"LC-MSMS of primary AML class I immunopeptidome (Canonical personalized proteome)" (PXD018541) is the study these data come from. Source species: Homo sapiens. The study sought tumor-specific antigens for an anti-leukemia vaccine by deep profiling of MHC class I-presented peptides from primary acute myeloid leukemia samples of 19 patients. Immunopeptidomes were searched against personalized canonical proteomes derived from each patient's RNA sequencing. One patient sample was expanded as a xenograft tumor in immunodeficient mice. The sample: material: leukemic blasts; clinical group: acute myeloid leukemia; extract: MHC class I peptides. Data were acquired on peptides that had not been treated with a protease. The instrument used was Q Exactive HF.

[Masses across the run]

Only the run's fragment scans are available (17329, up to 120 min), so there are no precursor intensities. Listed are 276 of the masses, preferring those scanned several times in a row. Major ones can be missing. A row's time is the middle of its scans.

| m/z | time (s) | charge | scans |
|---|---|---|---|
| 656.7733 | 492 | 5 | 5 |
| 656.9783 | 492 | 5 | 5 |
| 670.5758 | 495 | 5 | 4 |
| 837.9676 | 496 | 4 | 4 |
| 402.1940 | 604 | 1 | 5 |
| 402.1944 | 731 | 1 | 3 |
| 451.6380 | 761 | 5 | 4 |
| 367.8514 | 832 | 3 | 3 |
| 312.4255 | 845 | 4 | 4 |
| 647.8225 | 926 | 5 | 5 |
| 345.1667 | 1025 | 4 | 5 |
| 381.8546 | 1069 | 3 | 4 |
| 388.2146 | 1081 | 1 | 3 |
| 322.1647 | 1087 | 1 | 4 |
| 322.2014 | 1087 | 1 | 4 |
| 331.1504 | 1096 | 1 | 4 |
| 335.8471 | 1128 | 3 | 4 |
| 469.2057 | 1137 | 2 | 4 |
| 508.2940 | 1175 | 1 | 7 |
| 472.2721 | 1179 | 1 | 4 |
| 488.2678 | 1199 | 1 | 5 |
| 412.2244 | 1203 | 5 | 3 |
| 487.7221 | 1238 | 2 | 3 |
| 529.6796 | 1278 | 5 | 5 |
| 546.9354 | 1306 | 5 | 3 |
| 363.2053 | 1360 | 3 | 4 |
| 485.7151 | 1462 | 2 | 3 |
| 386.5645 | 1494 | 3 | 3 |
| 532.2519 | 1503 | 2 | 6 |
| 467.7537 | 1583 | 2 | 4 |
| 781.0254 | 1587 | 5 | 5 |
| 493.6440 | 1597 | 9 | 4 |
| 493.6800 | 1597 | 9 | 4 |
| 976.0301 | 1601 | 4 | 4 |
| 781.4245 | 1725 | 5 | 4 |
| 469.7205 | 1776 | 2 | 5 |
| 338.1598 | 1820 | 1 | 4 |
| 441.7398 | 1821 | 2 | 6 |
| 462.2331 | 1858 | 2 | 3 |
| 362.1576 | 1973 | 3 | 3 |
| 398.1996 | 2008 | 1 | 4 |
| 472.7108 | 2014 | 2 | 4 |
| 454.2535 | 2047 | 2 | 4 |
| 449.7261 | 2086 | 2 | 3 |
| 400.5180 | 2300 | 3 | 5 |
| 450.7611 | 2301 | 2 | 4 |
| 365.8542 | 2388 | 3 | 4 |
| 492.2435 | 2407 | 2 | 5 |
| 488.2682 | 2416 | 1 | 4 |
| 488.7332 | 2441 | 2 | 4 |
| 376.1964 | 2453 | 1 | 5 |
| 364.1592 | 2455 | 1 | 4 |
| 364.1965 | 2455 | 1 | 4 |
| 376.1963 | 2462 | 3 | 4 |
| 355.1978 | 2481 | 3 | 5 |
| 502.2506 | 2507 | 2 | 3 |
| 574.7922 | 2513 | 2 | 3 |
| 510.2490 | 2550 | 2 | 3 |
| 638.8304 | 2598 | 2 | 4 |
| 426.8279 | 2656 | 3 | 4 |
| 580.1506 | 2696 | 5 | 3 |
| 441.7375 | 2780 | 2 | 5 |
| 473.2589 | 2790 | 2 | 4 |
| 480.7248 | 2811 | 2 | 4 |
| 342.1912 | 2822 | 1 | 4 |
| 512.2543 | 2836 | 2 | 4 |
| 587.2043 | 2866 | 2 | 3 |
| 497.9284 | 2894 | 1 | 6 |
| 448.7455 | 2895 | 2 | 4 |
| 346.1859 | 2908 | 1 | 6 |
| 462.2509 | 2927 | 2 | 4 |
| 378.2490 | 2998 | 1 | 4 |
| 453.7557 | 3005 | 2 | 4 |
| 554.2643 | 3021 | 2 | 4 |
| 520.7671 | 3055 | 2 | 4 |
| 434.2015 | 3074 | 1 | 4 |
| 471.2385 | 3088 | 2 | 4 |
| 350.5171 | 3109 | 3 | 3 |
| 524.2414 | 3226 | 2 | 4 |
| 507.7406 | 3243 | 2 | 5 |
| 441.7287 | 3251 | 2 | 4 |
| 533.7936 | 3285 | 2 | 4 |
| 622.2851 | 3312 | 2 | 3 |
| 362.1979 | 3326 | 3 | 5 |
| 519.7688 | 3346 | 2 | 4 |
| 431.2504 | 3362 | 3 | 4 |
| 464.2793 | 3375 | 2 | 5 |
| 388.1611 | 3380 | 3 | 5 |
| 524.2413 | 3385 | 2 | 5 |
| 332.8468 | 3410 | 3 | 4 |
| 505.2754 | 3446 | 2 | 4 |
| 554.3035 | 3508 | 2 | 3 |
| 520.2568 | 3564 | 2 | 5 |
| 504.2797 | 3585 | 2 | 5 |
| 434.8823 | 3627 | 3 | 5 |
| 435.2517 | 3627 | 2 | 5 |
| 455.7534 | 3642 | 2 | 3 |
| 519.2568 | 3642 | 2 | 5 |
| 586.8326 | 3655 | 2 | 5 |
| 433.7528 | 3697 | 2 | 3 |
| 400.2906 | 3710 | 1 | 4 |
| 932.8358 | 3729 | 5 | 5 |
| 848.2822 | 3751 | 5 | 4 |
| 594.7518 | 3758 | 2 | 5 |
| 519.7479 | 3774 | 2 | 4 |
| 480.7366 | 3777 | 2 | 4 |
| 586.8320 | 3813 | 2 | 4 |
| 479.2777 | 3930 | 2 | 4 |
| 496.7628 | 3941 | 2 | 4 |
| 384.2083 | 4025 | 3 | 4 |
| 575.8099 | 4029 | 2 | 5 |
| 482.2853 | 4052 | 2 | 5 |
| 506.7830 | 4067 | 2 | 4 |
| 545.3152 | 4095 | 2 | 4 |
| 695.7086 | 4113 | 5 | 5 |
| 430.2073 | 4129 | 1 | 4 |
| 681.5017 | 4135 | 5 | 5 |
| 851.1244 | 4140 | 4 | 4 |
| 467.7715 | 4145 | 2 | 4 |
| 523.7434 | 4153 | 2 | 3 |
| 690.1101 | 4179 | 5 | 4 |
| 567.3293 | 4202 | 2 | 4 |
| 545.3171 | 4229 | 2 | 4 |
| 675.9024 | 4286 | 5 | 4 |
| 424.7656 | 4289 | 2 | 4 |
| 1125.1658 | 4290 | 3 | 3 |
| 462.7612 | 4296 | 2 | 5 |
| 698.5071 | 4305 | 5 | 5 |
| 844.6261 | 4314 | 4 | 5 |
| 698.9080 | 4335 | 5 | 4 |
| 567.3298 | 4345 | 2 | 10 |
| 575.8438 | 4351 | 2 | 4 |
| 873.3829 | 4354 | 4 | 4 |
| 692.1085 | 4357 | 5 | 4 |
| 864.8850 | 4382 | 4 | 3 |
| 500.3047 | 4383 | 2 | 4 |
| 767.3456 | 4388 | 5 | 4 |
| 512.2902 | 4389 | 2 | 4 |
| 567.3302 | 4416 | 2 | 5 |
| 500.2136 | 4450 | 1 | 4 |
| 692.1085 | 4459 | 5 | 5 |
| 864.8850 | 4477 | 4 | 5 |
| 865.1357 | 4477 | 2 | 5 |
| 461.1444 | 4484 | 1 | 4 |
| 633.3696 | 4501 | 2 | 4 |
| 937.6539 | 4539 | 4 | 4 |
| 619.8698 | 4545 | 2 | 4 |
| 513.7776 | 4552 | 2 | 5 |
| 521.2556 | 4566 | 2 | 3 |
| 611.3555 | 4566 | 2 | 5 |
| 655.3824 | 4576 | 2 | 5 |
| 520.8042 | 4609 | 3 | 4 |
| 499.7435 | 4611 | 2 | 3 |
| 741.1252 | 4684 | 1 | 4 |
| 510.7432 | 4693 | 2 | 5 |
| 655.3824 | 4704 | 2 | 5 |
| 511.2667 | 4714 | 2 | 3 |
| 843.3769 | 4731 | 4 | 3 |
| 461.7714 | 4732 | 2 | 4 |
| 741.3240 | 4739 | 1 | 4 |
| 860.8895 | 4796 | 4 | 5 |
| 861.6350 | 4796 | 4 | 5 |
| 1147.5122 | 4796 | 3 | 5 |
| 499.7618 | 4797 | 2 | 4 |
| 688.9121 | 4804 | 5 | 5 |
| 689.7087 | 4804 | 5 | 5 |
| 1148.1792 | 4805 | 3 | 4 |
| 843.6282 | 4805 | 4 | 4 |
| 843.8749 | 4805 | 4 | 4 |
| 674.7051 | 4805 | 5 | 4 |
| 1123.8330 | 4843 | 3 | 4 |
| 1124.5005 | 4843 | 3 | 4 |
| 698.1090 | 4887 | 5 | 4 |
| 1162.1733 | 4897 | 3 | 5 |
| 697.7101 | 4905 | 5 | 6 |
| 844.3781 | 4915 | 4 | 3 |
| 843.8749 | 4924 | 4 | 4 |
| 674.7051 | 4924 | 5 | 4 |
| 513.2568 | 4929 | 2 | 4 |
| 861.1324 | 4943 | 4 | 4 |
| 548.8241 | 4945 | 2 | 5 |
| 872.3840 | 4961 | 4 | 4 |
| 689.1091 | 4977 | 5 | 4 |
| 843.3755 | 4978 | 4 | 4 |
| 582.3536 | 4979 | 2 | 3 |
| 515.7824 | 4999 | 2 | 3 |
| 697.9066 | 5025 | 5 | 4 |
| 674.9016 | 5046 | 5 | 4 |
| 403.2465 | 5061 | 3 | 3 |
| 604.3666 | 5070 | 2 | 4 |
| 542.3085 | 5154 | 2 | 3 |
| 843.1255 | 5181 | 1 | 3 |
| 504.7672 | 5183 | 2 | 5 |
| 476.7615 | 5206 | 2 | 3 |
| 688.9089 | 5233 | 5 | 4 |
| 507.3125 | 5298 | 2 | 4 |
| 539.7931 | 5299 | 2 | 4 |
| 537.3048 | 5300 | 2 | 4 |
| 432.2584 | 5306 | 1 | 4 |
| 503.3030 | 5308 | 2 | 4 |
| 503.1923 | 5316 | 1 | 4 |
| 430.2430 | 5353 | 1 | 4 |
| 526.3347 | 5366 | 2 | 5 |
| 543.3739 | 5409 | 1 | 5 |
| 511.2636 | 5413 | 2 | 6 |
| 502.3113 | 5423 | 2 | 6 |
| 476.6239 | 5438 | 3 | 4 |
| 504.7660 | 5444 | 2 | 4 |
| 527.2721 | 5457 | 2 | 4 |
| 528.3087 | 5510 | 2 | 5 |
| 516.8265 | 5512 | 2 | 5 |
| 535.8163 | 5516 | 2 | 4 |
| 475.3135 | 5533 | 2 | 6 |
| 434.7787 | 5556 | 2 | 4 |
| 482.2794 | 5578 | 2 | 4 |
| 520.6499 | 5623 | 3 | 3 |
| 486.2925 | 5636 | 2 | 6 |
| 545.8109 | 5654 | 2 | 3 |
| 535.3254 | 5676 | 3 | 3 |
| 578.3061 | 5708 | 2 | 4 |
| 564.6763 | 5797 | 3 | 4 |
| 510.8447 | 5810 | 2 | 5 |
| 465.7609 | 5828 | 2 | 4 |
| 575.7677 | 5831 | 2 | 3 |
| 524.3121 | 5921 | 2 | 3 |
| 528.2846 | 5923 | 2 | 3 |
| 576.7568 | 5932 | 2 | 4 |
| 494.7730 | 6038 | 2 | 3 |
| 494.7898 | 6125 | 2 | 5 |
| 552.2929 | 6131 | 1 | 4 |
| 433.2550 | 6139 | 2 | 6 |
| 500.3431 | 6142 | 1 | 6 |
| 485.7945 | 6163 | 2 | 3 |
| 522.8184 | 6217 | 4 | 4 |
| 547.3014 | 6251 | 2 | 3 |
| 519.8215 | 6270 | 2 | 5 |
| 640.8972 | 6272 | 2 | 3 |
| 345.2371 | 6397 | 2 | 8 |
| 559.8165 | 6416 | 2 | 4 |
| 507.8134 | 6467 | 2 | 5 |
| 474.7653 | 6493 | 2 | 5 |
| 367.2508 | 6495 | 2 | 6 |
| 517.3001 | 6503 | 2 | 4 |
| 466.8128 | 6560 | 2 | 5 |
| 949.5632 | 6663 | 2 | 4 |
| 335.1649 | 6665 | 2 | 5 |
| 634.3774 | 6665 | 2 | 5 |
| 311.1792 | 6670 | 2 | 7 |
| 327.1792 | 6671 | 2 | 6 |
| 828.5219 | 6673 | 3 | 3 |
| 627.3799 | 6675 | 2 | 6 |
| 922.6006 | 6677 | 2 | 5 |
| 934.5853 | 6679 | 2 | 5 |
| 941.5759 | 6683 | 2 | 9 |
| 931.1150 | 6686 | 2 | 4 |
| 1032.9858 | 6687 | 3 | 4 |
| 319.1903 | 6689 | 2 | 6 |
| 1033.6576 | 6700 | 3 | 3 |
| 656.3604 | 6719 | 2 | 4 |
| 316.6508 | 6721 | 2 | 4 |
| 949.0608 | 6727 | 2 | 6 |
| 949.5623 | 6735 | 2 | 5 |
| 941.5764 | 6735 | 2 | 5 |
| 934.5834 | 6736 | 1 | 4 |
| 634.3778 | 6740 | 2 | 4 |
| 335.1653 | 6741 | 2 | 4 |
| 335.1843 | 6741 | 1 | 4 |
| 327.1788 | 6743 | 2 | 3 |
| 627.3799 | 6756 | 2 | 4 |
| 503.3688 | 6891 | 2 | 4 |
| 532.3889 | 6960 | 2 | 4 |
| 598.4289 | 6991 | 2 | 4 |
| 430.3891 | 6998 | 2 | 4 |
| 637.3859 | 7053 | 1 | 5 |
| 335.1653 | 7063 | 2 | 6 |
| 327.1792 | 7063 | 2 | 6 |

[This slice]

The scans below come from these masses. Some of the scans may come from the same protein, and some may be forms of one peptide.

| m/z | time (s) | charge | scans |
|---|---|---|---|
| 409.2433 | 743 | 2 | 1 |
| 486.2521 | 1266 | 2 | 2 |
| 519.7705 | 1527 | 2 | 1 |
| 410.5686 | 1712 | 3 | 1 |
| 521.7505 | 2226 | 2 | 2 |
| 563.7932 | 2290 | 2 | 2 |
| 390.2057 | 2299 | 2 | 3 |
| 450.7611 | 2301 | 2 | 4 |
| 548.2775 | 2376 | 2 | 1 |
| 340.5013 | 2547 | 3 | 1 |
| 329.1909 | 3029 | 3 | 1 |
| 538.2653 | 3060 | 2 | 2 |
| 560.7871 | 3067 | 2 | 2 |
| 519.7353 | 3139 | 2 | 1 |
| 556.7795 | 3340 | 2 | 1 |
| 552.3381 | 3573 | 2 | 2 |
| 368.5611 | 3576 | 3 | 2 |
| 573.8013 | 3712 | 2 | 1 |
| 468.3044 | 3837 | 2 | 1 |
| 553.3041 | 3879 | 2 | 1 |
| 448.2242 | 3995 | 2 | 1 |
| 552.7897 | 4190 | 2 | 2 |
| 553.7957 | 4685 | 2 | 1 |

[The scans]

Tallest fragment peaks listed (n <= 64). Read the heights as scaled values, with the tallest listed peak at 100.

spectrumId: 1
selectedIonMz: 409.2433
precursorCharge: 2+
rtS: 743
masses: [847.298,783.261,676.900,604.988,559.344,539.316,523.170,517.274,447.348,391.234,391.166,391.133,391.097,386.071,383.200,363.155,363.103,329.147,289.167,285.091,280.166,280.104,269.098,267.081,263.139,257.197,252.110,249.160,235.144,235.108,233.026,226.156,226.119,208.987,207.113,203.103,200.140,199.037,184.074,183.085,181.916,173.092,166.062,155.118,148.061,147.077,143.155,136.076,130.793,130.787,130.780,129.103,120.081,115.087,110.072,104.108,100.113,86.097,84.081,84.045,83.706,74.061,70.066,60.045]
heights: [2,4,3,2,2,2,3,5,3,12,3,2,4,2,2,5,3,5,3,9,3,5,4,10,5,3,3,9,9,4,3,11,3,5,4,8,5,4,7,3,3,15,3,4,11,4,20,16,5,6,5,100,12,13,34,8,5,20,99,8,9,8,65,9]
Annotated peaks: none made
What it could be: no reliable match

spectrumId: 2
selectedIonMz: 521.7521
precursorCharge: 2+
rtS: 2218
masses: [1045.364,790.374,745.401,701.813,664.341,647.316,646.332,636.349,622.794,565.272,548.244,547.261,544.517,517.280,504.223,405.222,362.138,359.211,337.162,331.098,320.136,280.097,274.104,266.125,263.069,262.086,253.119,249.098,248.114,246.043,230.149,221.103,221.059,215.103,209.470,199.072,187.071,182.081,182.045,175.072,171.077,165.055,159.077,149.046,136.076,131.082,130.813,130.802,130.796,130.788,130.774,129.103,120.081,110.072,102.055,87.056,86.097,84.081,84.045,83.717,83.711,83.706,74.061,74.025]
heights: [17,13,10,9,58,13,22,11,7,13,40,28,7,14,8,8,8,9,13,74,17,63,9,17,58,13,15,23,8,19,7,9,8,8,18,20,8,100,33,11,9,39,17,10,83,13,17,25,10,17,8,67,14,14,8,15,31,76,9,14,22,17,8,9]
Annotated peaks: y2 +NM[Oxidation] 280.097 | b2 +QH 266.125 | b3 +A 337.162 | b5 +LD 565.272 | b6 +V 664.341 | y1-CH4SO 102.055 | y2-H2O 262.086 | y2-NH3 263.069 | y3-NH3 362.138 | b2-H2O 248.114 | b2-NH3 249.098 | b3-NH3 320.136 | b5-H2O 547.261 | b5-NH3 548.244 | b6-H2O 646.332 | b6-NH3 647.316 | b7-H2O 745.401 | a6 636.349 | immonium Q-NH3 84.045 | immonium L/I 86.097 | immonium N 87.056 | immonium H 110.072
What it could be:
1) QHALDVVNM[Oxidation], secure, 99%

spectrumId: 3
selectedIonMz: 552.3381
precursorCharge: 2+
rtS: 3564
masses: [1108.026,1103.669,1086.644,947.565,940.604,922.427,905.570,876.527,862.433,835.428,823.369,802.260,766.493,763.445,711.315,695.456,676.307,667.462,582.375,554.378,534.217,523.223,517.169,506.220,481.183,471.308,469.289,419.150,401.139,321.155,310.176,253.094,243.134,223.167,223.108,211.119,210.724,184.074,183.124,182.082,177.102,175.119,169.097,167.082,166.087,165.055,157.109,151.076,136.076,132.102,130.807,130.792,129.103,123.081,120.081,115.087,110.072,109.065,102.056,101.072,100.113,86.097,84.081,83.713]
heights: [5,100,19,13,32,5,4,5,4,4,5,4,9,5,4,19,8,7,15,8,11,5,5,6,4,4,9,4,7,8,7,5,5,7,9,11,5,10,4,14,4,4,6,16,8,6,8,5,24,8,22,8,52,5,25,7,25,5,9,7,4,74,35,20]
Annotated peaks: y1 +Y 182.082 | y6 763.445 | y7 +L 876.527 | y8 +A 947.565 | b4 469.289 | b5 +I 582.375 | b6 +I 695.456 | b7 +A 766.493 | y2-NH3 321.155 | b2-NH3 211.119 | b8-NH3 905.570 | a5 554.378 | a6 667.462 | precursor 1103.669 | immonium L/I 86.097 | immonium Q 101.072 | immonium Y 136.076
What it could be:
1) RALQIIARY, secure, 99%

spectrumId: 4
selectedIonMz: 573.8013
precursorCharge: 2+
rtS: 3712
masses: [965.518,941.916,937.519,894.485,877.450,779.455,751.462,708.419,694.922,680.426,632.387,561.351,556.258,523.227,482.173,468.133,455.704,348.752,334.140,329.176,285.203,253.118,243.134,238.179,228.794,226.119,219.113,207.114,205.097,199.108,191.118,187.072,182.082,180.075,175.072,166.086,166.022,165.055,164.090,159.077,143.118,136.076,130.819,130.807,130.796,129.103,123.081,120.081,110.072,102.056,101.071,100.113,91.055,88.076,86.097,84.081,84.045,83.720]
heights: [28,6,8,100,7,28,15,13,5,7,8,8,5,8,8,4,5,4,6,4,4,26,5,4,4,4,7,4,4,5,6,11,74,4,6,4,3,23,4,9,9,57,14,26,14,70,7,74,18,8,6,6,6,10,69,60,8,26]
Annotated peaks: y1 +Y 182.082 | y2 +A 253.118 | b2 +KR 285.203 | b4 +YI 561.351 | b5 +F 708.419 | b6 +A 779.455 | b7 +D 894.485 | b8 +A 965.518 | b7-NH3 877.450 | a5 680.426 | a6 751.462 | a8 937.519 | int AD-CO 159.077 | int AD 187.072 | int FA-CO 191.118 | int FA 219.113 | int FAD 334.140 | immonium K-NH3 84.081 | immonium L/I 86.097 | immonium F 120.081 | immonium Y 136.076
What it could be:
1) KRYIFADAY, secure, 99%

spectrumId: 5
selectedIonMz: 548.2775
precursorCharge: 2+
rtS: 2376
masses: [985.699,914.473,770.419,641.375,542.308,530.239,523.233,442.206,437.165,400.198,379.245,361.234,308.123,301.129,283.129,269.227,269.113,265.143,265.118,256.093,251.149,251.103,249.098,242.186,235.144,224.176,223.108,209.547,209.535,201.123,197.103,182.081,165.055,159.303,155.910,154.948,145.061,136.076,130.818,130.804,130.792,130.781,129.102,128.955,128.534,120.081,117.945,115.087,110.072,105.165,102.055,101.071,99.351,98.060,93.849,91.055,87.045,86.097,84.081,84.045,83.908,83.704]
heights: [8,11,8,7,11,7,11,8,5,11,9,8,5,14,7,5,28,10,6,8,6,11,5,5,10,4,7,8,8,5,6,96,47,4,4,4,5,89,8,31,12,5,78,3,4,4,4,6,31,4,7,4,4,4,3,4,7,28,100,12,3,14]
Annotated peaks: y1 +Y 182.081 | y2 +S 269.113 | b2 +KL 242.186 | b3 +H 379.245 | b4 +Y 542.308 | b5 +V 641.375 | b6 +E 770.419 | b8 +GS 914.473 | y2-H2O 251.103 | y3-H2O 308.123 | y4-H2O 437.165 | b2-H2O 224.176 | b3-H2O 361.234 | int HYV 400.198 | immonium E-H2O 84.045 | immonium K-NH3 84.081 | immonium L/I 86.097 | immonium E 102.055 | immonium H 110.072 | immonium Y 136.076
What it could be:
1) KLHYVEGSY, secure, 99%

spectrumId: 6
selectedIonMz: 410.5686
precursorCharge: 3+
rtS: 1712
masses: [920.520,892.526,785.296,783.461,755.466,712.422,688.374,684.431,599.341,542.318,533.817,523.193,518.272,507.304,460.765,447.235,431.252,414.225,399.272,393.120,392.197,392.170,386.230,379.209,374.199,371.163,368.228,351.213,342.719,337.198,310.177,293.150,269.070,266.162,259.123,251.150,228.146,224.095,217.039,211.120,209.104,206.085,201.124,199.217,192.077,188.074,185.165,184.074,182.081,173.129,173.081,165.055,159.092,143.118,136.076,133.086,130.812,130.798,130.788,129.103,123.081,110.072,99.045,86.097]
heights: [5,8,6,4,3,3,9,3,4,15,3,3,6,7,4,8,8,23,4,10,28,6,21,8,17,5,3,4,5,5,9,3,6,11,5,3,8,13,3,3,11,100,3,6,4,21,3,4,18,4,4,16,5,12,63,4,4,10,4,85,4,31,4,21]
Annotated peaks: y1 +Y 182.081 | y2 +K 310.177 | y3 +H 447.235 | y4 +A 518.272 | y6 +GI 688.374 | b2 +RA 228.146 | b3 +W 414.225 | b4 +K 542.318 | b5 +G 599.341 | b6 +I 712.422 | b7 +A 783.461 | b8 +H 920.520 | b8++ 460.765 | y2-NH3 293.150 | b2-NH3 211.120 | a3 386.230 | a6 684.431 | a7 755.466 | a8 892.526 | int AHK 337.198 | int GIAH 379.209 | immonium L/I 86.097 | immonium H 110.072 | immonium Y 136.076 | immonium W 159.092
What it could be:
1) RAWKGIAHKY, secure, 99%

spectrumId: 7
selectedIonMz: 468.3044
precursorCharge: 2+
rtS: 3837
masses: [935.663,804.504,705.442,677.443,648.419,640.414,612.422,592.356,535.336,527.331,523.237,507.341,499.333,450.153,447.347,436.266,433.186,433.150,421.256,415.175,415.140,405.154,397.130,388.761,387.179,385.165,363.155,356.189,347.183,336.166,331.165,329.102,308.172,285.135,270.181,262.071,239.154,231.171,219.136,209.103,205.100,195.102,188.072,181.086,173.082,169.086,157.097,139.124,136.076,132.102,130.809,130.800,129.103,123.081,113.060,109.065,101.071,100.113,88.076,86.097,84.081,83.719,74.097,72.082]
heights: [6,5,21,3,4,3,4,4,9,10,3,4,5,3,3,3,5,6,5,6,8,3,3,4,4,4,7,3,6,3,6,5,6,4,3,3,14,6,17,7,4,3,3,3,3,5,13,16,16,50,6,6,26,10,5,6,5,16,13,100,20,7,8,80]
Annotated peaks: y1 +L 132.102 | y2 +V 231.171 | b4 436.266 | b5 +V 535.336 | b6 +I 648.419 | b7 +G 705.442 | b8 +V 804.504 | y3-H2O 270.181 | a5 507.341 | a7 677.443 | int GV-CO 129.103 | int GV 157.097 | int HA 209.103 | int VHA 308.172 | int HAVI 421.256 | immonium V 72.082 | immonium K-NH3 84.081 | immonium L/I 86.097
What it could be:
1) KVHAVIGVL, secure, 99%

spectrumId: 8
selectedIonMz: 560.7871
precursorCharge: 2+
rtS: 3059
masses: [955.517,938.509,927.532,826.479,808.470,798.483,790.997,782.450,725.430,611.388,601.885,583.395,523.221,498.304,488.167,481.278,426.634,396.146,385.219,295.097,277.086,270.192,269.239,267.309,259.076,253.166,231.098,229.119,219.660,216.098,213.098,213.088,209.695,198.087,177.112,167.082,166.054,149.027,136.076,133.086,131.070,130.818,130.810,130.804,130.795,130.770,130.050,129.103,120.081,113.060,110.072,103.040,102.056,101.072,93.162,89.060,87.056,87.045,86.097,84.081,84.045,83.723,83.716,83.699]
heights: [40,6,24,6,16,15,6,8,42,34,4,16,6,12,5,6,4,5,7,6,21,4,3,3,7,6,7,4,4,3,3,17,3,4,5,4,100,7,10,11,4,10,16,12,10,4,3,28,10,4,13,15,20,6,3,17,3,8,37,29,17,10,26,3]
Annotated peaks: y1 +M[Oxidation] 166.054 | y2 +E 295.097 | y3 +T 396.146 | b2 +LR 270.192 | b3 +D 385.219 | b4 +L 498.304 | b5 +I 611.388 | b6 +N 725.430 | b7 +T 826.479 | b8 +E 955.517 | y2-CH4SO 231.098 | y2-H2O 277.086 | b2-NH3 253.166 | b4-NH3 481.278 | b7-H2O 808.470 | a5 583.395 | a7 798.483 | a8 927.532 | int NT-H2O 198.087 | int NT 216.098 | int DL 229.119 | immonium E-H2O 84.045 | immonium L/I 86.097 | immonium N 87.056 | immonium E 102.056
What it could be:
1) LRDLINTEM[Oxidation], secure, 99%

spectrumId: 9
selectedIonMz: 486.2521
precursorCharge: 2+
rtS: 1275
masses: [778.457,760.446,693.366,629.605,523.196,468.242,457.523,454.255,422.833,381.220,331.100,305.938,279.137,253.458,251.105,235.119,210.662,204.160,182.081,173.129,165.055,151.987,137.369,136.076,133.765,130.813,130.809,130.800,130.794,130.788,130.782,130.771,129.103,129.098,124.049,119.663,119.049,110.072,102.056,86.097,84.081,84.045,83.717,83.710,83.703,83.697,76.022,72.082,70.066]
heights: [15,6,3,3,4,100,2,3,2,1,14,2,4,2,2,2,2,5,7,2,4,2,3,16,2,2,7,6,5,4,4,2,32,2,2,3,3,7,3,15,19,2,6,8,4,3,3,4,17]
Annotated peaks: none made
What it could be: none found

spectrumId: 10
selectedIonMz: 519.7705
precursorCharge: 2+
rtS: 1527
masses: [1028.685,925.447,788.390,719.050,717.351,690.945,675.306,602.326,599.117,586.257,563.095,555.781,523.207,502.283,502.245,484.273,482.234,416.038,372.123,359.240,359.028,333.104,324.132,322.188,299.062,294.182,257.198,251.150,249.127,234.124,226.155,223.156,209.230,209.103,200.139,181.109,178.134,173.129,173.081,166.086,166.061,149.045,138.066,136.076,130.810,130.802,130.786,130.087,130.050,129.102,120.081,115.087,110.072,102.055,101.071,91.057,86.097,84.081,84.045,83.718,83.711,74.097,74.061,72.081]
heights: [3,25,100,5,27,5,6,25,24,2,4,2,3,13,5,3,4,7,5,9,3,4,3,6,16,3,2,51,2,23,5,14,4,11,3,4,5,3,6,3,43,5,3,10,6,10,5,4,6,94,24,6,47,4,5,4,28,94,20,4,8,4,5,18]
Annotated peaks: y3 +RAL 359.240 | y5 +QD 602.326 | y6 +D 717.351 | y7 +A 788.390 | y8 +H 925.447 | b2 +IH 251.150 | b3 +A 322.188 | a2 223.156 | int HAD 324.132 | immonium Q-NH3 84.045 | immonium L/I 86.097 | immonium Q 101.071 | immonium H 110.072
What it could be:
1) IHADQDRAL, probable, 95%

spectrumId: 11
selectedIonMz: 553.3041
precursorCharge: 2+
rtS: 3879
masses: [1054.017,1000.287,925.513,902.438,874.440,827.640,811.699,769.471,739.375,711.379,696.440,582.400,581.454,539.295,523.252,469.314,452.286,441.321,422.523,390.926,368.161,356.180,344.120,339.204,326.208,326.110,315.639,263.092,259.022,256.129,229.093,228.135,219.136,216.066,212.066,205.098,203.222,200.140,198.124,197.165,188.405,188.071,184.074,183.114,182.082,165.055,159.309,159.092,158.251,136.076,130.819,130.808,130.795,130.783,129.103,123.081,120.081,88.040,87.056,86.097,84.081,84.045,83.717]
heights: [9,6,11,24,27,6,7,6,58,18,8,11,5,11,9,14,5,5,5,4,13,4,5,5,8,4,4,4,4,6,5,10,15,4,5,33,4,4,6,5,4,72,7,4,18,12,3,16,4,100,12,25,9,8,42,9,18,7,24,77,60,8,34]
Annotated peaks: y1 +Y 182.082 | b4 469.314 | b5 +L 582.400 | b6 +N 696.440 | b3-NH3 339.204 | b4-NH3 452.286 | a4 441.321 | immonium K-NH3 84.081 | immonium L/I 86.097 | immonium N 87.056 | immonium Y 136.076
What it could be:
1) KLNILNNNY, secure, 99%

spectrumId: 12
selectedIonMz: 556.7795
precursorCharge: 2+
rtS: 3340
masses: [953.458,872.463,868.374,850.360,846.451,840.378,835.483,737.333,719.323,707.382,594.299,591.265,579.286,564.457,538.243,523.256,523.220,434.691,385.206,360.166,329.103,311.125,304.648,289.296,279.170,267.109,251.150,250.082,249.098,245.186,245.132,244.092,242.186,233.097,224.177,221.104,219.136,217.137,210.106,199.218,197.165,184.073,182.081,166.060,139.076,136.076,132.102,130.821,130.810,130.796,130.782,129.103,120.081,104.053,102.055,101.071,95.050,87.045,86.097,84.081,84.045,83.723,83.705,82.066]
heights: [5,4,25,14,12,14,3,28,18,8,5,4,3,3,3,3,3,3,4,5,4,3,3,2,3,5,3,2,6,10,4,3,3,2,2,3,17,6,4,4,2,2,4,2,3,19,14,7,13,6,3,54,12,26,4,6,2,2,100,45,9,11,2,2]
Annotated peaks: y1 +L 132.102 | y2 +L 245.186 | y7 846.451 | b2 +EH 267.109 | b6 737.333 | b7 +M 868.374 | b7++ 434.691 | b2-H2O 249.098 | b5-H2O 591.265 | b6-H2O 719.323 | b6-H2O++ 360.166 | b7-H2O 850.360 | a1 102.055 | a7 840.378 | int ML-CO 217.137 | int ML 245.132 | immonium E-H2O 84.045 | immonium L/I 86.097 | immonium Q 101.071 | immonium M 104.053
What it could be:
1) EHDRAQMLL, secure, 99%

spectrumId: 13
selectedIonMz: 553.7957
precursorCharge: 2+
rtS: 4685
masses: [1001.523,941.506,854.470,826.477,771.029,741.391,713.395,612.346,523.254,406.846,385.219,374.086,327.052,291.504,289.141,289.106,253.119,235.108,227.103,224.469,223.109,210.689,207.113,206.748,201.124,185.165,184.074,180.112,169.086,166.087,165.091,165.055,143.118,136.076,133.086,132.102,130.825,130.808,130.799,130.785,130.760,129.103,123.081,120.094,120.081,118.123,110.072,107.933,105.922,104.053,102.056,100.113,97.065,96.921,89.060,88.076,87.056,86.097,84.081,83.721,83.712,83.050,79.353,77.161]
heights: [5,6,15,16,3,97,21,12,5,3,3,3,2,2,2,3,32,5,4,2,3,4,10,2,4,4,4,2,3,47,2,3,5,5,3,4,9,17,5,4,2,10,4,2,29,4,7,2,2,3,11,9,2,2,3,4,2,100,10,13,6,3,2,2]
Annotated peaks: y1 +F 166.087 | y2 +S 253.119 | b3 +IRD 385.219 | b5 +LN 612.346 | b6 +E 741.391 | b7 +I 854.470 | b8 +S 941.506 | y2-H2O 235.108 | a6 713.395 | a7 826.477 | int IS 201.124 | immonium L/I 86.097 | immonium N 87.056 | immonium E 102.056 | immonium F 120.081
What it could be:
1) IRDLNEISF, secure, 99%

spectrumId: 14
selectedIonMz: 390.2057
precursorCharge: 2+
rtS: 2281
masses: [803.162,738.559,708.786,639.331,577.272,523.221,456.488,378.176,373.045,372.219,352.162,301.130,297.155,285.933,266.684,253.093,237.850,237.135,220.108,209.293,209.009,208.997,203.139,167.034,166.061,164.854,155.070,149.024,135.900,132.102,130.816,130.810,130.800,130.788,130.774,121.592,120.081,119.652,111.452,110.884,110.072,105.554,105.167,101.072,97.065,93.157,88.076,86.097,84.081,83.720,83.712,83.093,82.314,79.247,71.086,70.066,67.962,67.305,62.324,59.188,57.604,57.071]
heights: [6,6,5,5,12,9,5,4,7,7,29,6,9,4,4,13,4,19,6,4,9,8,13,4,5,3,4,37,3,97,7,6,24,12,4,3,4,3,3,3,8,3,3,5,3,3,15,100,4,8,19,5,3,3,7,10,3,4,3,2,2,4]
Annotated peaks: y1 +L 132.102 | y2 +A 203.139 | b2 +VH 237.135 | b3 +D 352.162 | b6 +PAG 577.272 | int HD 253.093 | int PAGA 297.155 | immonium P 70.066 | immonium L/I 86.097 | immonium H 110.072
What it could be:
1) VHDPAGAL, probable, 90%

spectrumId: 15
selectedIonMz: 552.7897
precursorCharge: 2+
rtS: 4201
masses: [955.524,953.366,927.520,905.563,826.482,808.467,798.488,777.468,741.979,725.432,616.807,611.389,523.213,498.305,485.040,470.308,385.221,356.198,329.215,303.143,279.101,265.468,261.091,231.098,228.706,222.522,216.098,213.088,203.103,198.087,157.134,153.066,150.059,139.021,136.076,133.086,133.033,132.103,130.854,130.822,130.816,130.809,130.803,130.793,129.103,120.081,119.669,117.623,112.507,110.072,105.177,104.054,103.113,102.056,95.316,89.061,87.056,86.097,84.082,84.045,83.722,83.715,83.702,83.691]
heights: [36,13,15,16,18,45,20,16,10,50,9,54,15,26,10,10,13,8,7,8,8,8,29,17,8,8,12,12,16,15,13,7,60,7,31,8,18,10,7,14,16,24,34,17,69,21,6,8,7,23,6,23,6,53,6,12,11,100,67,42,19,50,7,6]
Compared with scan 8, this peptide measures about 15.99 Da lighter. Shared peaks include scan 8's b3, b4, b5, b6, b7 and b8. Shifted by that mass: scan 8's y1 to 150.059, y2 to 279.101.
Annotated peaks: y1 +M 150.059 | y2 +E 279.101 | b3 +LRD 385.221 | b4 +L 498.305 | b5 +I 611.389 | b6 +N 725.432 | b7 +T 826.482 | b8 +E 955.524 | y2-H2O 261.091 | b7-H2O 808.467 | a4 470.308 | a7 798.488 | immonium E-H2O 84.045 | immonium L/I 86.097 | immonium N 87.056 | immonium E 102.056 | immonium M 104.054
What it could be:
1) LRDLINTEM, secure, 99%

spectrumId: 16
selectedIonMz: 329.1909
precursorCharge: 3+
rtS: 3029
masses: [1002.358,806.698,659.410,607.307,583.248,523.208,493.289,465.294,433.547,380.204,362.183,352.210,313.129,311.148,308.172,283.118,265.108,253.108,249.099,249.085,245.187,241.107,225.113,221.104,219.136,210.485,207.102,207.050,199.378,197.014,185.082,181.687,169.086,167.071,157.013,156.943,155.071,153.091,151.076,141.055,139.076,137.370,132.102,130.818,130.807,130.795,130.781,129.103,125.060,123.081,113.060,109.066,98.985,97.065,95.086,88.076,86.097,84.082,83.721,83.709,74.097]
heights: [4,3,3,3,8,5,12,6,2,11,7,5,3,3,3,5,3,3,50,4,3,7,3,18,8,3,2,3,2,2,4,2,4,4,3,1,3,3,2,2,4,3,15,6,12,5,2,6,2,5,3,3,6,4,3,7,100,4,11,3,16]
Annotated peaks: y1 +L 132.102 | y2 +L 245.187 | b2 +[Gln->pyro-Glu]-QH 249.099 | b3 +L 362.183 | a2 221.104 | int HLG 308.172 | int GKGH 380.204 | immonium K-NH3 84.082 | immonium L/I 86.097
What it could be:
1) [Gln->pyro-Glu]-QHLGKGHLL, favoured, 80%

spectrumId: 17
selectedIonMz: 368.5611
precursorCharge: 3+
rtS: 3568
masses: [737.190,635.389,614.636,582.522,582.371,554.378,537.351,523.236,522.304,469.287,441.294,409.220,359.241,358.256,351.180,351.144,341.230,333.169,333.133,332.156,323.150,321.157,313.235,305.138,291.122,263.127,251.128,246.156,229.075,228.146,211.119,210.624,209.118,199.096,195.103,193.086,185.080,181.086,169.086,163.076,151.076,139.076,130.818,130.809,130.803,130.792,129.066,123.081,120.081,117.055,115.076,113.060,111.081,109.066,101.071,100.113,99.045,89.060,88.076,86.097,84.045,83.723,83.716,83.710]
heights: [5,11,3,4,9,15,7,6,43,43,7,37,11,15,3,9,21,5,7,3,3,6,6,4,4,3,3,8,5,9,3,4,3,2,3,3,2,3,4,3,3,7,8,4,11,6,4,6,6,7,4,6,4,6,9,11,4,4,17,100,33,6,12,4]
Annotated peaks: y3 +ARY 409.220 | y4 +I 522.304 | y5 +I 635.389 | b2 +RA 228.146 | b3 +L 341.230 | b4 +Q 469.287 | b5 +I 582.371 | y2-NH3 321.157 | b2-NH3 211.119 | a3 313.235 | a4 441.294 | a5 554.378 | immonium Q-NH3 84.045 | immonium L/I 86.097 | immonium Q 101.071
What it could be:
1) RALQIIARY, secure, 99%

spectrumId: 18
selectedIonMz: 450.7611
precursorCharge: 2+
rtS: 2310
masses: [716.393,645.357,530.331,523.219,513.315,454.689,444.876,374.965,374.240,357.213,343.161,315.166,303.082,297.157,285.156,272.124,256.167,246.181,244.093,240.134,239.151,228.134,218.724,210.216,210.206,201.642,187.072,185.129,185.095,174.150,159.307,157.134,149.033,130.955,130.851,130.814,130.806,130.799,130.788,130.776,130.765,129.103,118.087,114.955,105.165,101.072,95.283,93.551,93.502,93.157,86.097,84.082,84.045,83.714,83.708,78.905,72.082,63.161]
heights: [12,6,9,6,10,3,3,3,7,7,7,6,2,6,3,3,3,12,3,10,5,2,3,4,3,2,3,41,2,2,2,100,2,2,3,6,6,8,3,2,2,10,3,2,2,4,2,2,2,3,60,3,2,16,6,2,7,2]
Annotated peaks: y1 +V 118.087 | y2 +K 246.181 | y3 +Q 374.240 | y5 +GV 530.331 | y6 +D 645.357 | y7 +A 716.393 | b2 +AL 185.129 | b3 +A 256.167 | y3-NH3 357.213 | a2 157.134 | int AD 187.072 | int VQ 228.134 | int ADG 244.093 | int DGV 272.124 | int GVQ 285.156 | int ADGV 343.161 | immonium V 72.082 | immonium Q-NH3 84.045 | immonium K-NH3 84.082 | immonium L/I 86.097 | immonium Q 101.072
What it could be:
1) ALADGVQKV, secure, 99%

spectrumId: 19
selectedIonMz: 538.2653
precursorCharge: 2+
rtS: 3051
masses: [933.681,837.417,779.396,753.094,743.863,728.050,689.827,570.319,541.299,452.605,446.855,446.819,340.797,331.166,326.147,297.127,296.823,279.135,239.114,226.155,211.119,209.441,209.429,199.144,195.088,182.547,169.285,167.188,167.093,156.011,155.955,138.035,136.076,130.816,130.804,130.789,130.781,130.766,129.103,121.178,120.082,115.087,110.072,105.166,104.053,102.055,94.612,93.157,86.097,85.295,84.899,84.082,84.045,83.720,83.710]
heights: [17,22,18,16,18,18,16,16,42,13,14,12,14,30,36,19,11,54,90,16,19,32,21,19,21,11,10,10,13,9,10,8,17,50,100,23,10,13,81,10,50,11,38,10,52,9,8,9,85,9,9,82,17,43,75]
Annotated peaks: y2 +MF 297.127 | y7 837.417 | b2 +TH 239.114 | b3 +S 326.147 | a2 211.119 | immonium E-H2O 84.045 | immonium K-NH3 84.082 | immonium E 102.055 | immonium M 104.053 | immonium H 110.072 | immonium F 120.082
What it could be:
1) THSPKEVMF, probable, 85%

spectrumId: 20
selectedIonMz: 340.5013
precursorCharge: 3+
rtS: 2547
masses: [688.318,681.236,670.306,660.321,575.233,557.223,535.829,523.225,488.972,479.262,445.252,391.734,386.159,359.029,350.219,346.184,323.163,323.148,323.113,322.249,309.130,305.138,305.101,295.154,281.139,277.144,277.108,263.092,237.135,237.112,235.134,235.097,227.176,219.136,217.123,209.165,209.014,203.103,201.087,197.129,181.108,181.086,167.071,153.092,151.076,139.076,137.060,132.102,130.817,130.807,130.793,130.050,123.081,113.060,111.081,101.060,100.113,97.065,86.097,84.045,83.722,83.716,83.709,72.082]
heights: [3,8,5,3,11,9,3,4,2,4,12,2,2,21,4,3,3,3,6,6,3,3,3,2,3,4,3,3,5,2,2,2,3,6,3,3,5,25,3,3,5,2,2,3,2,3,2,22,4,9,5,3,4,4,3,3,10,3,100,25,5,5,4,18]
Annotated peaks: y1 +L 132.102 | b5 575.233 | b6 +I 688.318 | b3-H2O 386.159 | b5-H2O 557.223 | b6-H2O 670.306 | a6 660.321 | int HNG 309.130 | immonium E-H2O 84.045 | immonium L/I 86.097
What it could be:
1) EHHNGIAEL, probable, 90%

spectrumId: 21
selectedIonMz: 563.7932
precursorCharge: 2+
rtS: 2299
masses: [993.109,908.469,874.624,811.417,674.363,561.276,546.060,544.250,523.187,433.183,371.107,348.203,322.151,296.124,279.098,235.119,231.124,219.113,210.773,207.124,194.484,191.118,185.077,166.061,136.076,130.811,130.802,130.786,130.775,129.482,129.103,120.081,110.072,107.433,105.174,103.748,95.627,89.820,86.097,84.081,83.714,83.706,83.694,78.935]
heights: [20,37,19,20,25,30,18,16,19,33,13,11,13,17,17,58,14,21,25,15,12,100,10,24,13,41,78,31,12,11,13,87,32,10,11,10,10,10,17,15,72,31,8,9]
Annotated peaks: y2 +NY 296.124 | y3 +H 433.183 | y4 +K 561.276 | y5 +I 674.363 | y6 +H 811.417 | y7 +P 908.469 | b2 +AF 219.113 | y2-NH3 279.098 | y4-NH3 544.250 | a2 191.118 | int PH-CO 207.124 | int PH 235.119 | int PHI 348.203 | immonium K-NH3 84.081 | immonium L/I 86.097 | immonium H 110.072 | immonium F 120.081 | immonium Y 136.076
What it could be:
1) AFPHIKHNY, secure, 99%

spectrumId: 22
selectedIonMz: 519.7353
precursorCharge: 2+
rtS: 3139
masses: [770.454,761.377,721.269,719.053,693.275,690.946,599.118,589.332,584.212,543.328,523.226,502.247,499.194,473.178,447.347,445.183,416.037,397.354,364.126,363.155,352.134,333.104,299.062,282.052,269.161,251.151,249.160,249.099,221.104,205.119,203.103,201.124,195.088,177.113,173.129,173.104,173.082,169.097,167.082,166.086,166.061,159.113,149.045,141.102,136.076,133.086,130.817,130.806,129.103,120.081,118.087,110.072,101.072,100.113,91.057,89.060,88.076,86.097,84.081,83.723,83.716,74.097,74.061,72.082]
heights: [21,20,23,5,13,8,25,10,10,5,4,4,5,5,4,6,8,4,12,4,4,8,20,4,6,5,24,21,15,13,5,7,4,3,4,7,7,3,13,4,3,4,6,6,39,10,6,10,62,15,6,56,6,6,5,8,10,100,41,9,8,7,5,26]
Annotated peaks: y1 +V 118.087 | y2 +S 205.119 | b2 +[Gln->pyro-Glu]-QH 249.099 | b3 +D 364.126 | b5 +YG 584.212 | b6 +H 721.269 | b6-H2O++ 352.134 | a2 221.104 | a6 693.275 | int HDYG 473.178 | immonium V 72.082 | immonium L/I 86.097 | immonium Q 101.072 | immonium H 110.072 | immonium Y 136.076
What it could be:
1) [Gln->pyro-Glu]-QHDYGHLSV, secure, 99%

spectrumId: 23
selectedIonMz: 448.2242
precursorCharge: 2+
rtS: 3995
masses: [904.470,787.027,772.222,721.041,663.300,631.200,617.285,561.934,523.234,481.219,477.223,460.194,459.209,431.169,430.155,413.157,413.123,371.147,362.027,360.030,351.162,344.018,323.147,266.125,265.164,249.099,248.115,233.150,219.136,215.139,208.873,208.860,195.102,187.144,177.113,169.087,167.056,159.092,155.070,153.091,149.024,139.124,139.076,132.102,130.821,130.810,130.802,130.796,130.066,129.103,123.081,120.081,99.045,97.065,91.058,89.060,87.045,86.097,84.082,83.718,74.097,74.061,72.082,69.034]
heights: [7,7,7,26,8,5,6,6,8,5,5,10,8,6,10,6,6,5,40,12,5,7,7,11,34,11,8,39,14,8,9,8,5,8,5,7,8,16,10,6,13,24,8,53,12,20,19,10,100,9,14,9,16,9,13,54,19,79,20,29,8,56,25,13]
Annotated peaks: y1 +L 132.102 | y2 +T 233.150 | b2 +QH 266.125 | b3 +G 323.147 | b5 +PG 477.223 | b6 +W 663.300 | y2-H2O 215.139 | b2-H2O 248.115 | b2-NH3 249.099 | b5-H2O 459.209 | b5-NH3 460.194 | immonium T 74.061 | immonium L/I 86.097 | immonium W 159.092
What it could be:
1) QHGPGWTL, secure, 99%

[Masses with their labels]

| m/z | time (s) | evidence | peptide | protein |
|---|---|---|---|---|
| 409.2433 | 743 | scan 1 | unknown | - |
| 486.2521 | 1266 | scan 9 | unknown | - |
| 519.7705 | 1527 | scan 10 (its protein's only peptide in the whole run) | IHADQDRAL | COPB1 (rests on one peptide) |
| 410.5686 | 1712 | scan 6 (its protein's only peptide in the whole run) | RAWKGIAHKY | ITPRIP (rests on one peptide) |
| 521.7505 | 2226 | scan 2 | QHALDVVNM[Oxidation] | TTC7A |
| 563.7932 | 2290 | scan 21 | AFPHIKHNY | XRCC5 |
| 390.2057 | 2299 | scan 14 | VHDPAGAL | TAPBP |
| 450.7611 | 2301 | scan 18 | ALADGVQKV | APOL1 |
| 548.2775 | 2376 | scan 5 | KLHYVEGSY | TTC7A |
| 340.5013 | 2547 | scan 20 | EHHNGIAEL | PPP2R5C (or a close relative) |
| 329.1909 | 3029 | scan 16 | [Gln->pyro-Glu]-QHLGKGHLL (uncertain) | TAPBP, if the peptide is right |
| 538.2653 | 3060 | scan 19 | THSPKEVMF | PPP2R5C (or a close relative) |
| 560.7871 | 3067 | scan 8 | LRDLINTEM[Oxidation] | SLFN5 |
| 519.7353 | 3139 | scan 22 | [Gln->pyro-Glu]-QHDYGHLSV | FADS2 |
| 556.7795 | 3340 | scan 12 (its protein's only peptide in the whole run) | EHDRAQMLL | CCDC88B (rests on one peptide) |
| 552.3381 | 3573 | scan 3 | RALQIIARY | RRN3 |
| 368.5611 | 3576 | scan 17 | RALQIIARY | RRN3 |
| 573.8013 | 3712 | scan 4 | KRYIFADAY | SORL1 |
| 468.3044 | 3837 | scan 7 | KVHAVIGVL | PSMC1 |
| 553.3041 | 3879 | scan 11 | KLNILNNNY | APOL1 |
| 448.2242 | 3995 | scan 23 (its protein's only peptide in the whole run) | QHGPGWTL | RAPGEF6 (rests on one peptide) |
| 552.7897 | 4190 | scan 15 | LRDLINTEM | SLFN5 |
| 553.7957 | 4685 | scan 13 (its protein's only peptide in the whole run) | IRDLNEISF | CEP97 (rests on one peptide) |

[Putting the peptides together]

- Scans 2 and 5: 2 peptides of Tetratricopeptide repeat protein 7A (TTC7A, Q9ULT0). These scans cover residues 129-137 and 583-591 of its 858 residues.
- Scans 11 and 18: 2 peptides of Apolipoprotein L1 (APOL1, O14791). These scans cover residues 160-168 and 381-389 of its 398 residues.
- Scans 19 and 20: 2 peptides of Serine/threonine-protein phosphatase 2A 56 kDa regulatory subunit gamma isoform (PPP2R5C, Q13362). These scans cover residues 216-224 and 296-304 of its 524 residues. Each could also come from a close relative.